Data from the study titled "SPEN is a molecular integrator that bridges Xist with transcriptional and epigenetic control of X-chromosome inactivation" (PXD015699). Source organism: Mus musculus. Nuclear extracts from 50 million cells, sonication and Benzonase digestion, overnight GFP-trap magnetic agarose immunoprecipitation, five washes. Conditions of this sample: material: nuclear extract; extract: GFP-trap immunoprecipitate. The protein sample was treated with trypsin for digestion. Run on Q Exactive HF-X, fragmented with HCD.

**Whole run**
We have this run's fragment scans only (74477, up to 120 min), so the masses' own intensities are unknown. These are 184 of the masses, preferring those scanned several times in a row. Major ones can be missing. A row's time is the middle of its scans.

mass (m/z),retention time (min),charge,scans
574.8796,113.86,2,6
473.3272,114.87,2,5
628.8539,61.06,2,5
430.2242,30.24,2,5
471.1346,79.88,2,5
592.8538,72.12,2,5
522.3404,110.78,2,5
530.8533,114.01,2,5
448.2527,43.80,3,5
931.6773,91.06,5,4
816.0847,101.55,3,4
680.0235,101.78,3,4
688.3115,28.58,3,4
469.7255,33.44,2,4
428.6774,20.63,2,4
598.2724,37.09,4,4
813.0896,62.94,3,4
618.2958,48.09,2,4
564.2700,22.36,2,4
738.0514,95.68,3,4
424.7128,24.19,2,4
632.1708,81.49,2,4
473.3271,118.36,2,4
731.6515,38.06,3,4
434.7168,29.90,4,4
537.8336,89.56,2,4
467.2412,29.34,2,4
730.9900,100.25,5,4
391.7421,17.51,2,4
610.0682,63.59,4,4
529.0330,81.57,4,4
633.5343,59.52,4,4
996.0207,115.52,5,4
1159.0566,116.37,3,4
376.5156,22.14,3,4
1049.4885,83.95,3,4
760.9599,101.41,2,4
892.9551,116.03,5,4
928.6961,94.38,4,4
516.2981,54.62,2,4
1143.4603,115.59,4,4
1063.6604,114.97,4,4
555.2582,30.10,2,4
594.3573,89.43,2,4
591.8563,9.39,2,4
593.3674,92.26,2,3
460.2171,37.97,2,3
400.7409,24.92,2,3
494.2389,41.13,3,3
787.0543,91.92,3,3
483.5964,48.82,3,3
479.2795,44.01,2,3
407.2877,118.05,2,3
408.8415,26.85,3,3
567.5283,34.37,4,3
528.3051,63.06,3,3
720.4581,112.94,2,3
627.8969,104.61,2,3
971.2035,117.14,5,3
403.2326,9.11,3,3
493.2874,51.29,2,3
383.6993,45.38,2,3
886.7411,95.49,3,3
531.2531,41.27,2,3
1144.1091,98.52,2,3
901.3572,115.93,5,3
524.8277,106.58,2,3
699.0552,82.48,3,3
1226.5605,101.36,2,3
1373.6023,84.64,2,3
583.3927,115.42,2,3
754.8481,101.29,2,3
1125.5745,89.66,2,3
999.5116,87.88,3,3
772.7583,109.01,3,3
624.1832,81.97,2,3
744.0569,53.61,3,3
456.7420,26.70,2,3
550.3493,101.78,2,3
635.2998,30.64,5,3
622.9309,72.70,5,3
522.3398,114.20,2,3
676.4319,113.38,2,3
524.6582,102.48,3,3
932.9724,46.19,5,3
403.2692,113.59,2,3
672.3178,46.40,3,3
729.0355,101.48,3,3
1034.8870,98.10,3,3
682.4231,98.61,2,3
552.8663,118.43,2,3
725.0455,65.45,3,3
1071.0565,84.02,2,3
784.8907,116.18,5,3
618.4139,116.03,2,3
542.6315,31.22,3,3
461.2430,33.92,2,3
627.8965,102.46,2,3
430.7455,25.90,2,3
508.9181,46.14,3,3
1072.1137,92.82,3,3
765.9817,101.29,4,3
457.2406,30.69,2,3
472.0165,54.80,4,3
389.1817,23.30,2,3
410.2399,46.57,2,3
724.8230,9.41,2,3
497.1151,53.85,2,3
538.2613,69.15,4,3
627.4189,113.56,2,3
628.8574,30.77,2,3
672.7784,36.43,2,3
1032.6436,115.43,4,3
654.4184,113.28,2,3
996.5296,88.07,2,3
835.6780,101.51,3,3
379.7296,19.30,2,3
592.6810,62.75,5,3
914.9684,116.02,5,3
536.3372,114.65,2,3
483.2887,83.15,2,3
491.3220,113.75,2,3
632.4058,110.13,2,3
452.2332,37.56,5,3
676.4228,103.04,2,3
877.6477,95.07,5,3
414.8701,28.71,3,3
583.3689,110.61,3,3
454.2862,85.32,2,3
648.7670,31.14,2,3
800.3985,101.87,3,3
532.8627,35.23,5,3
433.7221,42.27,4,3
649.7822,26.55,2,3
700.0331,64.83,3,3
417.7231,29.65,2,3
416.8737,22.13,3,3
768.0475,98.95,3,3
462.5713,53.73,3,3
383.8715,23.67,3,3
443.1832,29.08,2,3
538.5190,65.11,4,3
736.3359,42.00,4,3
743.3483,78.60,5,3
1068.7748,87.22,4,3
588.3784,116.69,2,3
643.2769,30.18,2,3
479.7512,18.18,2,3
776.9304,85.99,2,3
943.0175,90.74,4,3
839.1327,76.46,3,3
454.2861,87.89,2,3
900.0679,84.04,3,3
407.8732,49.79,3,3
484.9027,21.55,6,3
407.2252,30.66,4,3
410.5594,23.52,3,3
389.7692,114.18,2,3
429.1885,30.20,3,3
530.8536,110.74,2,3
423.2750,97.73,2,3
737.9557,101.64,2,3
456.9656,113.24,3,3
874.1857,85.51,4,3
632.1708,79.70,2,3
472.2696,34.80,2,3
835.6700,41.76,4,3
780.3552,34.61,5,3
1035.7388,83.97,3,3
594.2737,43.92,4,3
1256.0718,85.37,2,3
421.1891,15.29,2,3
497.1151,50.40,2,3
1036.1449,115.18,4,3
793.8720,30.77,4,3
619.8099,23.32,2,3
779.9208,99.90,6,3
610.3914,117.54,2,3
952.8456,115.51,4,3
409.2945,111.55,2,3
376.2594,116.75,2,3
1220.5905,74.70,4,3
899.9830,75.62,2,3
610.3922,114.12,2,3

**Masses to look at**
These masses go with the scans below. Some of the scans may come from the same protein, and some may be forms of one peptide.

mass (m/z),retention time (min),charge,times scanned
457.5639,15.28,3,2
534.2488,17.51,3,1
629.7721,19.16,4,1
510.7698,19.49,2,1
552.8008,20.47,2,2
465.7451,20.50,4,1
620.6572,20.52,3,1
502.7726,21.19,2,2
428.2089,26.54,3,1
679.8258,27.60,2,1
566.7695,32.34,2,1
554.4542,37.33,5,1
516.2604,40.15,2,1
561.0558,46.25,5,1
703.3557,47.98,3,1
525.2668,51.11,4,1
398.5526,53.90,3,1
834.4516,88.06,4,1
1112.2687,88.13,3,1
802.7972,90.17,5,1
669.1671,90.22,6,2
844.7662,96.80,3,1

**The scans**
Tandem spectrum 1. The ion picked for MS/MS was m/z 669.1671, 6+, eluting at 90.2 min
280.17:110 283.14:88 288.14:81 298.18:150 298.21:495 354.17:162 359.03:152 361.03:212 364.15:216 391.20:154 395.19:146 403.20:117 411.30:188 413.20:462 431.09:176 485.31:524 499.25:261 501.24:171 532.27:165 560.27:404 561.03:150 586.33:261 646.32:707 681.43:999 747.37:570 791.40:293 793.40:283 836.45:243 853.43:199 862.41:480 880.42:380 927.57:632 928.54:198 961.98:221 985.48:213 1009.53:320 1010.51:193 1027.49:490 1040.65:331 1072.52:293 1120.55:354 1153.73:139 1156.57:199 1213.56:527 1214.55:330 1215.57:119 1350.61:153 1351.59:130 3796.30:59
Suggested sequence: KDPSAFFSFPVTDFIAPGYSMIIKHPMDFSTMKEK
Posterior probability: 90%
Ion assignments: 985.48 [y8], 1213.56 [y10], 1350.61 [y11], 961.98 [y16^2], 1120.55 [y19^2], 747.37 [y19^3], 499.25 [b5], 646.32 [b6], 793.40 [b7], 880.42 [b8], 1027.49 [b9], 862.41 [b8-H2O], 280.17 [int. PVT-H2O], 298.18 [int. PVT], 364.15 [int. TDF], 403.20 [int. PSAF], 413.20 [int. PVTD], 560.27 [int. PVTDF]

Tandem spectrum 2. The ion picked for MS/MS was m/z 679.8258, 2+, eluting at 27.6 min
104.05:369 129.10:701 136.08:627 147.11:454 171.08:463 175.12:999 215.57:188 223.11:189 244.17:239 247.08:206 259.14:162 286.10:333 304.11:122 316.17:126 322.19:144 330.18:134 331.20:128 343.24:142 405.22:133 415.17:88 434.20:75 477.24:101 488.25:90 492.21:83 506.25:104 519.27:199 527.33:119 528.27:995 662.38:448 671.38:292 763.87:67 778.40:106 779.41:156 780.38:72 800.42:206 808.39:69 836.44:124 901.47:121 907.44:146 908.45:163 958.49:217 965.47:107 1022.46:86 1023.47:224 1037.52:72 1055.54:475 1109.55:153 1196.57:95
Suggested sequence: STDPGTEGSPSPVK
Posterior probability: 99%
Ion assignments: 147.11 [y1], 343.24 [y3], 527.33 [y5], 671.38 [y7], 800.42 [y8], 901.47 [y9], 958.49 [y10], 1055.54 [y11], 528.27 [y11^2], 304.11 [b3], 129.10 [y1-H2O], 1037.52 [y11-H2O], 519.27 [y11-H2O^2], 171.08 [b2-H2O], 286.10 [b3-H2O]

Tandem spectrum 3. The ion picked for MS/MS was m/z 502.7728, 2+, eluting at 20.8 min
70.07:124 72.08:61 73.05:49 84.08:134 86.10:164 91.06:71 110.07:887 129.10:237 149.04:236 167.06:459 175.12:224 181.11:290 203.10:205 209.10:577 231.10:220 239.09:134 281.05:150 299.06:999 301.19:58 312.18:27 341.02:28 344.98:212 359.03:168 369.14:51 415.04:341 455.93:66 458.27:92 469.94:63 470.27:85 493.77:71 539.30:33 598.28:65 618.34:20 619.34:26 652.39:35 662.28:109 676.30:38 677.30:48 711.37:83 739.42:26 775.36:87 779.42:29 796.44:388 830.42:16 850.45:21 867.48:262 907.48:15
Suggested sequence: HAGSLINHR
Posterior probability: 99%
Ion assignments: 175.12 [y1], 312.18 [y2], 539.30 [y4], 652.39 [y5], 739.42 [y6], 796.44 [y7], 867.48 [y8], 209.10 [b2], 830.42 [b8], 779.42 [y7-NH3], 850.45 [y8-NH3], 181.11 [a2], 493.77 [prec-H2O^2], 86.10 [Imm-L/I], 110.07 [Imm-H]

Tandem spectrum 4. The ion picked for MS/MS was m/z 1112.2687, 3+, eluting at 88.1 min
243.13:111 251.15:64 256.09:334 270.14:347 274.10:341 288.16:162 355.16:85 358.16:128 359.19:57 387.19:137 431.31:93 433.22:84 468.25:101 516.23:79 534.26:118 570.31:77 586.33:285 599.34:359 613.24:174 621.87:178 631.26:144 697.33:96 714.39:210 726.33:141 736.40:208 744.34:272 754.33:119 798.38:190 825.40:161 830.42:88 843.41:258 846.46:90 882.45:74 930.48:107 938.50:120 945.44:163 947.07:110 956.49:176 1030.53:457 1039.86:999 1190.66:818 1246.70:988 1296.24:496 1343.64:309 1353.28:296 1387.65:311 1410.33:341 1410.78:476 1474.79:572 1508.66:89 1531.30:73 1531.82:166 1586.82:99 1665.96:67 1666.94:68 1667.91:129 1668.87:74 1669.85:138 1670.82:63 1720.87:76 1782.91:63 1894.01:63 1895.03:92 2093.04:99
Suggested sequence: GSEIEDLVLLDEEARPVNLPPALKHPQELL
Posterior probability: 90%
Ion assignments: 599.34 [y5], 736.40 [y6], 621.87 [y11^2], 1665.96 [y15], 947.07 [y17^2], 1246.70 [y22^2], 1296.24 [y23^2], 1474.79 [y26^2], 274.10 [b3], 387.19 [b4], 516.23 [b5], 631.26 [b6], 744.34 [b7], 843.41 [b8], 956.49 [b9], 1669.85 [b15], 2093.04 [b19], 256.09 [b3-H2O], 613.24 [b6-H2O], 726.33 [b7-H2O], 825.40 [b8-H2O], 359.19 [a4], 1667.91 [prec^2], 243.13 [int. EI], 355.16 [int. PQE], 358.16 [int. IED], 468.25 [int. PQEL]

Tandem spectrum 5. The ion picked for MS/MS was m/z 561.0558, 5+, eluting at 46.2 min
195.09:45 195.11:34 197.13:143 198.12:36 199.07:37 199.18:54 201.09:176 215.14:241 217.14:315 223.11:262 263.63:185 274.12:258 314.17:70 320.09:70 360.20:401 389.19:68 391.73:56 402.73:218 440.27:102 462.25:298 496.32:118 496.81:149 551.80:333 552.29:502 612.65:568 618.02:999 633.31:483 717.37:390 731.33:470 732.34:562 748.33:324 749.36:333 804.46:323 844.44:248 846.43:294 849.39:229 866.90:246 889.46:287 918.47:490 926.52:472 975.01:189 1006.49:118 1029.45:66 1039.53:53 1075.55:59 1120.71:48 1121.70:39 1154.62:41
Suggested sequence: HGPPHAMETAPHLGSETMATDSWGQR
Posterior probability: 90%
Ion assignments: 360.20 [y3], 633.31 [y5], 748.33 [y6], 849.39 [y7], 195.09 [b2], 389.19 [b4], 263.63 [b5^2], 1029.45 [b10], 866.90 [b17-H2O^2]

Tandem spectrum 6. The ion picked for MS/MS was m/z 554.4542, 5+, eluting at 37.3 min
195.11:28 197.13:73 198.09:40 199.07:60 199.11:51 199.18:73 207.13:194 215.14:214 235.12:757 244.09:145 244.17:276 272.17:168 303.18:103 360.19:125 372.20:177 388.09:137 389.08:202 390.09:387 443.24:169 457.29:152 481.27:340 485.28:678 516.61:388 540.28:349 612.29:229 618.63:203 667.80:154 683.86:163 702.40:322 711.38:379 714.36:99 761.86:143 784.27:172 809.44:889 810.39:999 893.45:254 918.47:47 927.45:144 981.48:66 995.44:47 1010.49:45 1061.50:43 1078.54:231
Suggested sequence: QDGEEADGIPHPYGSHPENLANHQR
Posterior probability: 90%
Ion assignments: 303.18 [y2], 981.48 [y8], 1078.54 [y9], 360.19 [y9^3], 761.86 [y13^2], 810.39 [y14^2], 927.45 [y16^2], 618.63 [y16^3], 244.09 [b2], 1061.50 [y9-NH3], 784.27 [b8-H2O]

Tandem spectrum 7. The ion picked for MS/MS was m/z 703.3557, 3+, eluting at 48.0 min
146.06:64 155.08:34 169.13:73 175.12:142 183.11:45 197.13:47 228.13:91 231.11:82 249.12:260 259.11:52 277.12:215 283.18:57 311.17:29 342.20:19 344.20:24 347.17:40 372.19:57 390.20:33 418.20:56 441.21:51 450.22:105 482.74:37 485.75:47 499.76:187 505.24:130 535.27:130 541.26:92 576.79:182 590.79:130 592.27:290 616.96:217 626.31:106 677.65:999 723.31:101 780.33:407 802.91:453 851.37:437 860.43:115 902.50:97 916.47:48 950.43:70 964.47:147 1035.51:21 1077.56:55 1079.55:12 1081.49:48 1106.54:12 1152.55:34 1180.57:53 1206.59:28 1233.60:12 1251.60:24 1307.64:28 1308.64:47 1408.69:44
Suggested sequence: EFLNPVTTEIHNHTTAQR
Posterior probability: 99%
Ion assignments: 175.12 [y1], 964.47 [y8], 482.74 [y8^2], 1077.56 [y9], 1206.59 [y10], 1307.64 [y11], 1408.69 [y12], 802.91 [y14^2], 916.47 [y16^2], 277.12 [b2], 390.20 [b3], 259.11 [b2-H2O], 372.19 [b3-H2O], 249.12 [a2], 311.17 [int. NPV]

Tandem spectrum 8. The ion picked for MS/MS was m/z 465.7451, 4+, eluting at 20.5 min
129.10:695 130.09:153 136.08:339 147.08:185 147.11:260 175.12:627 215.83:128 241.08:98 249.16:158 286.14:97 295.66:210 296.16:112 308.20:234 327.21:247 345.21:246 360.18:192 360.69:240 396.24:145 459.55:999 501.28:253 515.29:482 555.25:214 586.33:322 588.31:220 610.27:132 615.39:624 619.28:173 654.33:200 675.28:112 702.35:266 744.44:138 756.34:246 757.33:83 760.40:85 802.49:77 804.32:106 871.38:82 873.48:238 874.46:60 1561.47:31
Suggested sequence: RGISSSNEGVEEPSKKR
Posterior probability: 99%
Ion assignments: 175.12 [y1], 615.39 [y5], 308.20 [y5^2], 744.44 [y6], 873.48 [y7], 515.29 [y9^2], 327.21 [b3], 501.28 [b5], 588.31 [b6], 702.35 [b7], 396.24 [b4-H2O], 286.14 [int. EGV]

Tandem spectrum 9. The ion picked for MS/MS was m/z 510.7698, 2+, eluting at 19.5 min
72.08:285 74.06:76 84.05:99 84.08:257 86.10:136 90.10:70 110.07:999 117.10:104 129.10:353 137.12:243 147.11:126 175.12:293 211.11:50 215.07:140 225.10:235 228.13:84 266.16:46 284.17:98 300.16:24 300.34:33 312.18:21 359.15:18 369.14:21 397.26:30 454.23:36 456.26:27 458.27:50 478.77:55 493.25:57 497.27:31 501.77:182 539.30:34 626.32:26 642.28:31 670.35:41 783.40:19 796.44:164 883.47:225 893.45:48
Suggested sequence: HSGSLINHR
Posterior probability: 98%
Ion assignments: 175.12 [y1], 312.18 [y2], 539.30 [y4], 796.44 [y7], 883.47 [y8], 225.10 [b2], 501.77 [prec-H2O^2], 228.13 [int. IN], 86.10 [Imm-L/I], 110.07 [Imm-H]

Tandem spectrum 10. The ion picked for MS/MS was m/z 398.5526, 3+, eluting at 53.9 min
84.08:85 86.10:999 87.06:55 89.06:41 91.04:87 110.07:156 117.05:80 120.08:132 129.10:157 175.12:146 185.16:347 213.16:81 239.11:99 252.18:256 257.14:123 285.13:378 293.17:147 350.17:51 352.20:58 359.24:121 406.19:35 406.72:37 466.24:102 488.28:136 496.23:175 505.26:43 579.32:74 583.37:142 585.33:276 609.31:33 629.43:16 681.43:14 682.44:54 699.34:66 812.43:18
Suggested sequence: HFPNLPELAR
Posterior probability: 99%
Ion assignments: 175.12 [y1], 359.24 [y3], 488.28 [y4], 585.33 [y5], 293.17 [y5^2], 285.13 [b2], 496.23 [b4], 609.31 [b5], 466.24 [b8-NH3^2], 257.14 [a2], 86.10 [Imm-L/I], 87.06 [Imm-N], 110.07 [Imm-H], 120.08 [Imm-F]

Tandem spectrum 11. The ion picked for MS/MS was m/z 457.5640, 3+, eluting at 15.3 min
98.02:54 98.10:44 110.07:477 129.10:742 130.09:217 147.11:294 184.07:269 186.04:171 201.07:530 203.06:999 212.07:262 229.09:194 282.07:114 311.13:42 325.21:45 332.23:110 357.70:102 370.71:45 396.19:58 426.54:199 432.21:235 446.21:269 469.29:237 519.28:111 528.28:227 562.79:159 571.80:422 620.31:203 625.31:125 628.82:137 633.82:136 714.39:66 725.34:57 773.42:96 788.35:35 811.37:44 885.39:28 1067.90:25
Suggested sequence: NNSSVERDHGKK
Posterior probability: 99%
Ion assignments: 147.11 [y1], 332.23 [y3], 469.29 [y4], 370.71 [y6^2], 528.28 [y9^2], 571.80 [y10^2], 628.82 [y11^2], 229.09 [b2], 129.10 [y1-H2O], 130.09 [y1-NH3], 519.28 [y9-H2O^2], 562.79 [y10-H2O^2], 620.31 [y11-NH3^2], 212.07 [b2-NH3], 110.07 [Imm-H]

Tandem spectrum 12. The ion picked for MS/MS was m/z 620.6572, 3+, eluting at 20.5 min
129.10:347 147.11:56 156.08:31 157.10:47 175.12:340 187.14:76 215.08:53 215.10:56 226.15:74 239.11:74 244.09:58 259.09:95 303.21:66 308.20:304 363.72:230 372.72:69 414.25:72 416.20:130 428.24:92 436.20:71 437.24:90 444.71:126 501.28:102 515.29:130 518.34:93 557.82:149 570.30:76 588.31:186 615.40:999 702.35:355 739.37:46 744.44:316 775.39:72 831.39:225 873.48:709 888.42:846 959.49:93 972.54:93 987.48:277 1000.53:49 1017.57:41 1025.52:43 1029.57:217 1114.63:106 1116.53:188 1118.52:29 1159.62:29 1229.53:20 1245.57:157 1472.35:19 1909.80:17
The same neutral mass as scan 8, in a different charge state and at about the same time. Shared peaks include scan 8's b6, b7, y1, y5, y5^2, y6, y7 and y9^2.
Suggested sequence: RGISSSNEGVEEPSKKR
Posterior probability: 99%
Ion assignments: 175.12 [y1], 303.21 [y2], 518.34 [y4], 615.40 [y5], 308.20 [y5^2], 744.44 [y6], 372.72 [y6^2], 873.48 [y7], 437.24 [y7^2], 972.54 [y8], 1029.57 [y9], 515.29 [y9^2], 414.25 [b4], 501.28 [b5], 588.31 [b6], 702.35 [b7], 831.39 [b8], 416.20 [b8^2], 888.42 [b9], 444.71 [b9^2], 987.48 [b10], 1116.53 [b11], 1245.57 [b12], 363.72 [y6-H2O^2], 428.24 [y7-H2O^2], 570.30 [b6-H2O], 436.20 [b9-NH3^2], 959.49 [a10], 129.10 [int. GV-CO], 157.10 [int. GV], 244.09 [int. NE], 259.09 [int. EE]

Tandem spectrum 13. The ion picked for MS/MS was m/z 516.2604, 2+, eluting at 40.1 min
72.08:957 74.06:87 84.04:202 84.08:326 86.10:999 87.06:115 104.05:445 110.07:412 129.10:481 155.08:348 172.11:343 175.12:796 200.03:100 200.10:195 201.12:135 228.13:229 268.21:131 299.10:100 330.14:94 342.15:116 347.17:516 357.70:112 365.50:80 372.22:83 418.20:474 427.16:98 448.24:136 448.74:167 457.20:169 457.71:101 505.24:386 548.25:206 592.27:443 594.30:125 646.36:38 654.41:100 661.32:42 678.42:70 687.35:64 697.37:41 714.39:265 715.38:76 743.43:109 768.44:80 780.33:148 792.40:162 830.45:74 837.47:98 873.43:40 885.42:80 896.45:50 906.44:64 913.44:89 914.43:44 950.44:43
Suggested sequence: no confident match

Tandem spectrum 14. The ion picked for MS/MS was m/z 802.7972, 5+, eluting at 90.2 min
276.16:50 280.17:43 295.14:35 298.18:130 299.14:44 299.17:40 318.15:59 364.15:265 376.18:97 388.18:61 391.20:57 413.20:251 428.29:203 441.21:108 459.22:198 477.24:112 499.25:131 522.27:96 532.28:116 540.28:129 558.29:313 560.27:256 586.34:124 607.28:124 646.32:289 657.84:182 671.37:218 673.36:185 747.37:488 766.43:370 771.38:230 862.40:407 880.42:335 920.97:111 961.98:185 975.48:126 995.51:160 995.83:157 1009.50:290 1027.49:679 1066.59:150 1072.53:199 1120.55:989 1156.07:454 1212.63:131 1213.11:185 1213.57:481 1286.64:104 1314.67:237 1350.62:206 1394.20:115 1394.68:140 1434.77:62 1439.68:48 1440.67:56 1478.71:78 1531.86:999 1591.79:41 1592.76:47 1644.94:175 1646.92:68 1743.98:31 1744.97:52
Same neutral mass as scan 1, in a different charge state and at about the same time. The peaks in common include that scan's b6, b8, b9, y10, y11, y16^2, y19^2 and y19^3.
Suggested sequence: KDPSAFFSFPVTDFIAPGYSMIIKHPMDFSTMKEK
Posterior probability: 90%
Ion assignments: 276.16 [y2], 1213.57 [y10], 607.28 [y10^2], 1350.62 [y11], 1478.71 [y12], 1591.79 [y13], 961.98 [y16^2], 1120.55 [y19^2], 747.37 [y19^3], 1156.07 [y20^2], 1212.63 [y21^2], 1394.20 [y24^2], 499.25 [b5], 646.32 [b6], 880.42 [b8], 1027.49 [b9], 1439.68 [b13], 862.40 [b8-H2O], 280.17 [int. PVT-H2O], 298.18 [int. PVT], 318.15 [int. PGY], 364.15 [int. TDF], 413.20 [int. PVTD], 477.24 [int. TDFI], 560.27 [int. PVTDF], 673.36 [int. PVTDFI]

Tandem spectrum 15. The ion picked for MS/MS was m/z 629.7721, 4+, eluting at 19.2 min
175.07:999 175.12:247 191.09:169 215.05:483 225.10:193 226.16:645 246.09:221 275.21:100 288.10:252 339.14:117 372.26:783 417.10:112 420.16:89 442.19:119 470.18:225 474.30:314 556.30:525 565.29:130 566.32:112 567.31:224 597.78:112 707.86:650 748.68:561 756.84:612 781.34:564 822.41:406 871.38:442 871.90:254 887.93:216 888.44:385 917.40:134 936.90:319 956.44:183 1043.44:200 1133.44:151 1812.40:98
Suggested sequence: SSMNSHMTQSTDNRQQSGS[+79.9663]PKK
Posterior probability: 75%
Next best: SSMNSHMTQSTDNRQQS[+79.9663]GSPKK (confidence 15%)
Positional isomers that this scan does not fully resolve.
Ion assignments under the best match: 275.21 [y2], 372.26 [y3], 756.84 [y13^2], 871.38 [y15^2], 936.90 [y16^2], 781.34 [y20^3], 175.07 [b2], 420.16 [b4], 556.30 [y10-H3PO4^2], 707.86 [y13-H3PO4^2], 822.41 [y15-H3PO4^2], 887.93 [y16-H3PO4^2], 288.10 [b3-H2O], 225.10 [int. SH], 226.16 [int. PK], 246.09 [int. MN], 339.14 [int. NSH], 470.18 [int. MNSH]

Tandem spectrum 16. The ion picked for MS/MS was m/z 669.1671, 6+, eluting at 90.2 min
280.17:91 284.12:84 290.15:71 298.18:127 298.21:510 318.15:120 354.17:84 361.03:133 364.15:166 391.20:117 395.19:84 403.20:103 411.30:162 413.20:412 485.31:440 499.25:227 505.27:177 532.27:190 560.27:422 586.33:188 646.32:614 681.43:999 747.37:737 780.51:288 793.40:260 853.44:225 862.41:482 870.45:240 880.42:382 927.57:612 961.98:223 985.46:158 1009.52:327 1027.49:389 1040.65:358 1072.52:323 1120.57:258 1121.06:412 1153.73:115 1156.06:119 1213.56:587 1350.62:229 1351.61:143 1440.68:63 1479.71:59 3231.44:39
Same precursor as scan 1 and at about the same time. The peaks in common include that scan's b7, b8, b9, y10, y11, y16^2, y19^2 and y19^3.
Suggested sequence: KDPSAFFSFPVTDFIAPGYSMIIKHPMDFSTMKEK
Posterior probability: 90%
Ion assignments: 870.45 [y7], 985.46 [y8], 1213.56 [y10], 1350.62 [y11], 961.98 [y16^2], 1120.57 [y19^2], 747.37 [y19^3], 1156.06 [y20^2], 499.25 [b5], 646.32 [b6], 793.40 [b7], 880.42 [b8], 1027.49 [b9], 862.41 [b8-H2O], 280.17 [int. PVT-H2O], 298.18 [int. PVT], 318.15 [int. PGY], 364.15 [int. TDF], 403.20 [int. PSAF], 413.20 [int. PVTD], 560.27 [int. PVTDF]

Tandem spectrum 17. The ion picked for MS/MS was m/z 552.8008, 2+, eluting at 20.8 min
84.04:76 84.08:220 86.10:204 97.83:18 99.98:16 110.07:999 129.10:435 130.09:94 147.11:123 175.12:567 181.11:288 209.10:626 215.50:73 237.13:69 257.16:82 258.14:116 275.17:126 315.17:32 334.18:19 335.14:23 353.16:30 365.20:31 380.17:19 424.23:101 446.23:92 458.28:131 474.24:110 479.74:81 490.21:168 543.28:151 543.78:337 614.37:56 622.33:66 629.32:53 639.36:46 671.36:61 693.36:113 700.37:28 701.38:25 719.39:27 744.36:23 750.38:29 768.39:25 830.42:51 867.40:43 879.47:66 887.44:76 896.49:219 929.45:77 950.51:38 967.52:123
Suggested sequence: HAGSLLNHQK
Posterior probability: 99%
Ion assignments: 147.11 [y1], 275.17 [y2], 639.36 [y5], 896.49 [y8], 967.52 [y9], 209.10 [b2], 353.16 [b4], 693.36 [b7], 830.42 [b8], 479.74 [b9^2], 129.10 [y1-H2O], 130.09 [y1-NH3], 257.16 [y2-H2O], 258.14 [y2-NH3], 622.33 [y5-NH3], 879.47 [y8-NH3], 950.51 [y9-NH3], 335.14 [b4-H2O], 181.11 [a2], 84.04 [Imm-Q-NH3], 84.08 [Imm-K-NH3], 86.10 [Imm-L/I], 110.07 [Imm-H]

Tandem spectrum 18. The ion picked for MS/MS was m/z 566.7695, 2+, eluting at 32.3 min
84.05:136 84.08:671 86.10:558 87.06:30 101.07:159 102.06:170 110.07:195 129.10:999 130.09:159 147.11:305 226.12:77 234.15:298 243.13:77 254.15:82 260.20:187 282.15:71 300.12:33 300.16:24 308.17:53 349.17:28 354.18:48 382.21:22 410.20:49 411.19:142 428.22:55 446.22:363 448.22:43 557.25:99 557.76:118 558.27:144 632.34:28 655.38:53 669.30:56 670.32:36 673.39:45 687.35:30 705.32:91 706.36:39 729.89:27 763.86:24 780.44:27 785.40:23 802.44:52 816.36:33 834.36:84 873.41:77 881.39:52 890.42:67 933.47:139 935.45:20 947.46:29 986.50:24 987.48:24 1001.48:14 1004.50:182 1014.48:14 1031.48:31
Suggested sequence: QGLEMQPDSK
Posterior probability: 99%
Ion assignments: 147.11 [y1], 234.15 [y2], 349.17 [y3], 446.22 [y4], 705.32 [y6], 834.36 [y7], 947.46 [y8], 428.22 [b4], 129.10 [y1-H2O], 130.09 [y1-NH3], 557.25 [y5-NH3], 816.36 [y7-H2O], 282.15 [b3-NH3], 410.20 [b4-H2O], 411.19 [b4-NH3], 669.30 [b6-H2O], 881.39 [b8-H2O], 101.07 [a1], 557.76 [prec-H2O^2], 226.12 [int. QP], 243.13 [int. LE], 300.12 [int. PDS], 300.16 [int. GLE], 84.05 [Imm-E-H2O], 84.08 [Imm-K-NH3], 86.10 [Imm-L/I], 102.06 [Imm-E]

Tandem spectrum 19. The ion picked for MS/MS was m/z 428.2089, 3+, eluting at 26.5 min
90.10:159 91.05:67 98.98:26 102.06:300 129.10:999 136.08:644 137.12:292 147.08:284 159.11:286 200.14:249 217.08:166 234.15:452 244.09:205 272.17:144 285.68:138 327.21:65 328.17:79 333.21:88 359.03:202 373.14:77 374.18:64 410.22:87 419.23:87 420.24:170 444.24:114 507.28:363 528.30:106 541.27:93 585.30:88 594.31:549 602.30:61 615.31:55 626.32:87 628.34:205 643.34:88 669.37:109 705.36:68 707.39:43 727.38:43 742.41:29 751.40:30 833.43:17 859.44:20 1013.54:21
Suggested sequence: SSSEANISSSVSK
Posterior probability: 99%
Ion assignments: 234.15 [y2], 333.21 [y3], 420.24 [y4], 507.28 [y5], 594.31 [y6], 707.39 [y7], 129.10 [y1-H2O], 244.09 [b3-H2O], 373.14 [b4-H2O], 147.08 [a2], 102.06 [Imm-E]

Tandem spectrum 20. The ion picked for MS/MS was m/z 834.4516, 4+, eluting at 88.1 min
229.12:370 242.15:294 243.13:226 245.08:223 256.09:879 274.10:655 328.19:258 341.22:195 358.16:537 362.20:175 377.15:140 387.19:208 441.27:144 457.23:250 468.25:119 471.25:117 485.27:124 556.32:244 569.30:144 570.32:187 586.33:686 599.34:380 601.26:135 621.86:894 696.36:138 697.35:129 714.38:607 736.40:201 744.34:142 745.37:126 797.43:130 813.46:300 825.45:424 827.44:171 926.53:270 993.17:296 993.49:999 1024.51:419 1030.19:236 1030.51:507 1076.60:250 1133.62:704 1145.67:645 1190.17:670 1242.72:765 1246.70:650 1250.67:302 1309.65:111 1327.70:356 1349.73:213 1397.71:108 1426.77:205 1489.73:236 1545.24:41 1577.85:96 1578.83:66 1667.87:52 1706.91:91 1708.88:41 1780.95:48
Same neutral mass as scan 4, at another charge and at about the same time. The peaks in common include that scan's b3, b4, b7, y5, y6, y11^2 and y22^2.
Suggested sequence: GSEIEDLVLLDEEARPVNLPPALKHPQELL
Posterior probability: 90%
Ion assignments: 599.34 [y5], 736.40 [y6], 1145.67 [y10], 1242.72 [y11], 621.86 [y11^2], 1133.62 [y20^2], 1190.17 [y21^2], 1246.70 [y22^2], 274.10 [b3], 387.19 [b4], 744.34 [b7], 485.27 [y4-NH3], 256.09 [b3-H2O], 328.19 [int. DLV], 358.16 [int. IED], 441.27 [int. DLVL], 457.23 [int. EDLV], 468.25 [int. PQEL]

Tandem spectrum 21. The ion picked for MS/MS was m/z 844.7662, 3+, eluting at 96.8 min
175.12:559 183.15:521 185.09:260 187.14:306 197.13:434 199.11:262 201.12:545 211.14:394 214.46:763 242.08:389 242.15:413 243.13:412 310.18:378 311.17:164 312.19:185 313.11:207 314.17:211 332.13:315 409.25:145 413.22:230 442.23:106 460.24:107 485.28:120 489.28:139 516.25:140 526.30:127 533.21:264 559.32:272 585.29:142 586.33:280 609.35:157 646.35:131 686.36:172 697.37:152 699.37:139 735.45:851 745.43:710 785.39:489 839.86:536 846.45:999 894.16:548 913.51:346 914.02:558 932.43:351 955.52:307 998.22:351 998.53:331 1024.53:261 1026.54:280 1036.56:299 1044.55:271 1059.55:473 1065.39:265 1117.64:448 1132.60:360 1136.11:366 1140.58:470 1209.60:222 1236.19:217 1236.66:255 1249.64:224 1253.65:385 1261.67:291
Suggested sequence: unidentified

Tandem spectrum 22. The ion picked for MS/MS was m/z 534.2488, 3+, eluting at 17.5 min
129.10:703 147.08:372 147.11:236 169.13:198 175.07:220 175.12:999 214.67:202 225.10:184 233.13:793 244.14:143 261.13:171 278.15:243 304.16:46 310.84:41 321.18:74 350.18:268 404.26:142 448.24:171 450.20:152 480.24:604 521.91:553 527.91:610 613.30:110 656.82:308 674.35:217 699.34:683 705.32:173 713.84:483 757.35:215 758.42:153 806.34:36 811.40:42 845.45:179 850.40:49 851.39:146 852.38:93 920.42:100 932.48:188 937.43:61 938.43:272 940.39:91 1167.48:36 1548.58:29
Suggested sequence: SSNSEREHEQIER
Posterior probability: 99%
Ion assignments: 175.12 [y1], 304.16 [y2], 674.35 [y5], 811.40 [y6], 613.30 [y9^2], 656.82 [y10^2], 713.84 [y11^2], 757.35 [y12^2], 175.07 [b2], 705.32 [y11-NH3^2], 147.08 [a2]

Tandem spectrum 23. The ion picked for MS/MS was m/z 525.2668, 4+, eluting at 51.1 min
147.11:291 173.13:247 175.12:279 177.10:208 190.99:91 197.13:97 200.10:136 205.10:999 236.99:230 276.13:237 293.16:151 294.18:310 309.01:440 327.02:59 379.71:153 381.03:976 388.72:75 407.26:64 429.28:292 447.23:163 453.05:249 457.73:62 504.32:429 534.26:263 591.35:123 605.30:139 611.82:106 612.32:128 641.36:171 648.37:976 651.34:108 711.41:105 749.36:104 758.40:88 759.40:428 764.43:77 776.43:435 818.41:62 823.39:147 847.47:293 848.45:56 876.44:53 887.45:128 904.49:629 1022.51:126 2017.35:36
Suggested sequence: IKNNDYQSIEELKDNFK
Posterior probability: 90%
Ion assignments: 147.11 [y1], 294.18 [y2], 651.34 [y5], 764.43 [y6], 1022.51 [y8], 611.82 [y10^2], 876.44 [b7], 612.32 [y10^2 iso1]

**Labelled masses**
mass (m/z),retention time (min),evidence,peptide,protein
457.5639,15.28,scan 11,NNSSVERDHGKK,Cdkn2aip
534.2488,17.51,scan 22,SSNSEREHEQIER,Brd7
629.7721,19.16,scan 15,SSMNSHMTQSTDNRQQSGS[+79.9663]PKK (site uncertain),Cdkn2aip
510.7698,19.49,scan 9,HSGSLINHR,Zfp646
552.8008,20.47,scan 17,HAGSLLNHQK,Zfp646
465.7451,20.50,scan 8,RGISSSNEGVEEPSKKR,Cdkn2aip
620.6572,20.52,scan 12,RGISSSNEGVEEPSKKR,Cdkn2aip
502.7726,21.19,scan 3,HAGSLINHR,Zfp646
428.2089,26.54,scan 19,SSSEANISSSVSK,Cdkn2aip
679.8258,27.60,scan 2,STDPGTEGSPSPVK,Zfp646
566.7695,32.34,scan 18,QGLEMQPDSK,Zfp646
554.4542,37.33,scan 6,QDGEEADGIPHPYGSHPENLANHQR,Zfp646
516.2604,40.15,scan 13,unassigned,-
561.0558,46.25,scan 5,HGPPHAMETAPHLGSETMATDSWGQR,Zfp646
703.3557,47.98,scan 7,EFLNPVTTEIHNHTTAQR,Zfp646
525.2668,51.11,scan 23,IKNNDYQSIEELKDNFK,Brd7
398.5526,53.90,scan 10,HFPNLPELAR,Zfp646
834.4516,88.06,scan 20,GSEIEDLVLLDEEARPVNLPPALKHPQELL,Cdkn2aip
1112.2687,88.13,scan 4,GSEIEDLVLLDEEARPVNLPPALKHPQELL,Cdkn2aip
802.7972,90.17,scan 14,KDPSAFFSFPVTDFIAPGYSMIIKHPMDFSTMKEK,Brd7
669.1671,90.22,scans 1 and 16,KDPSAFFSFPVTDFIAPGYSMIIKHPMDFSTMKEK,Brd7
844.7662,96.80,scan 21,unassigned,-

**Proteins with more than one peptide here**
- Scans 1, 14, 16, 22 and 23: 3 peptides of Bromodomain-containing protein 7 (Brd7, O88665). These scans cover residues 150-201 and 308-320 of its 651 residues.
- Scans 2, 3, 5, 6, 7, 9, 10, 17 and 18: 9 peptides of Zinc finger protein 646 (Zfp646, Q6NV66). These scans cover residues 16-25, 36-60, 97-122, 164-173, 377-385, 513-526, 617-625, 1532-1549 and 1651-1660 of its 1788 residues.
- Scans 4, 8, 11, 12, 15, 19 and 20: 5 peptides of CDKN2A-interacting protein (Cdkn2aip, Q8BI72). These scans cover residues 121-137, 143-154, 244-265, 317-329 and 534-563 of its 563 residues.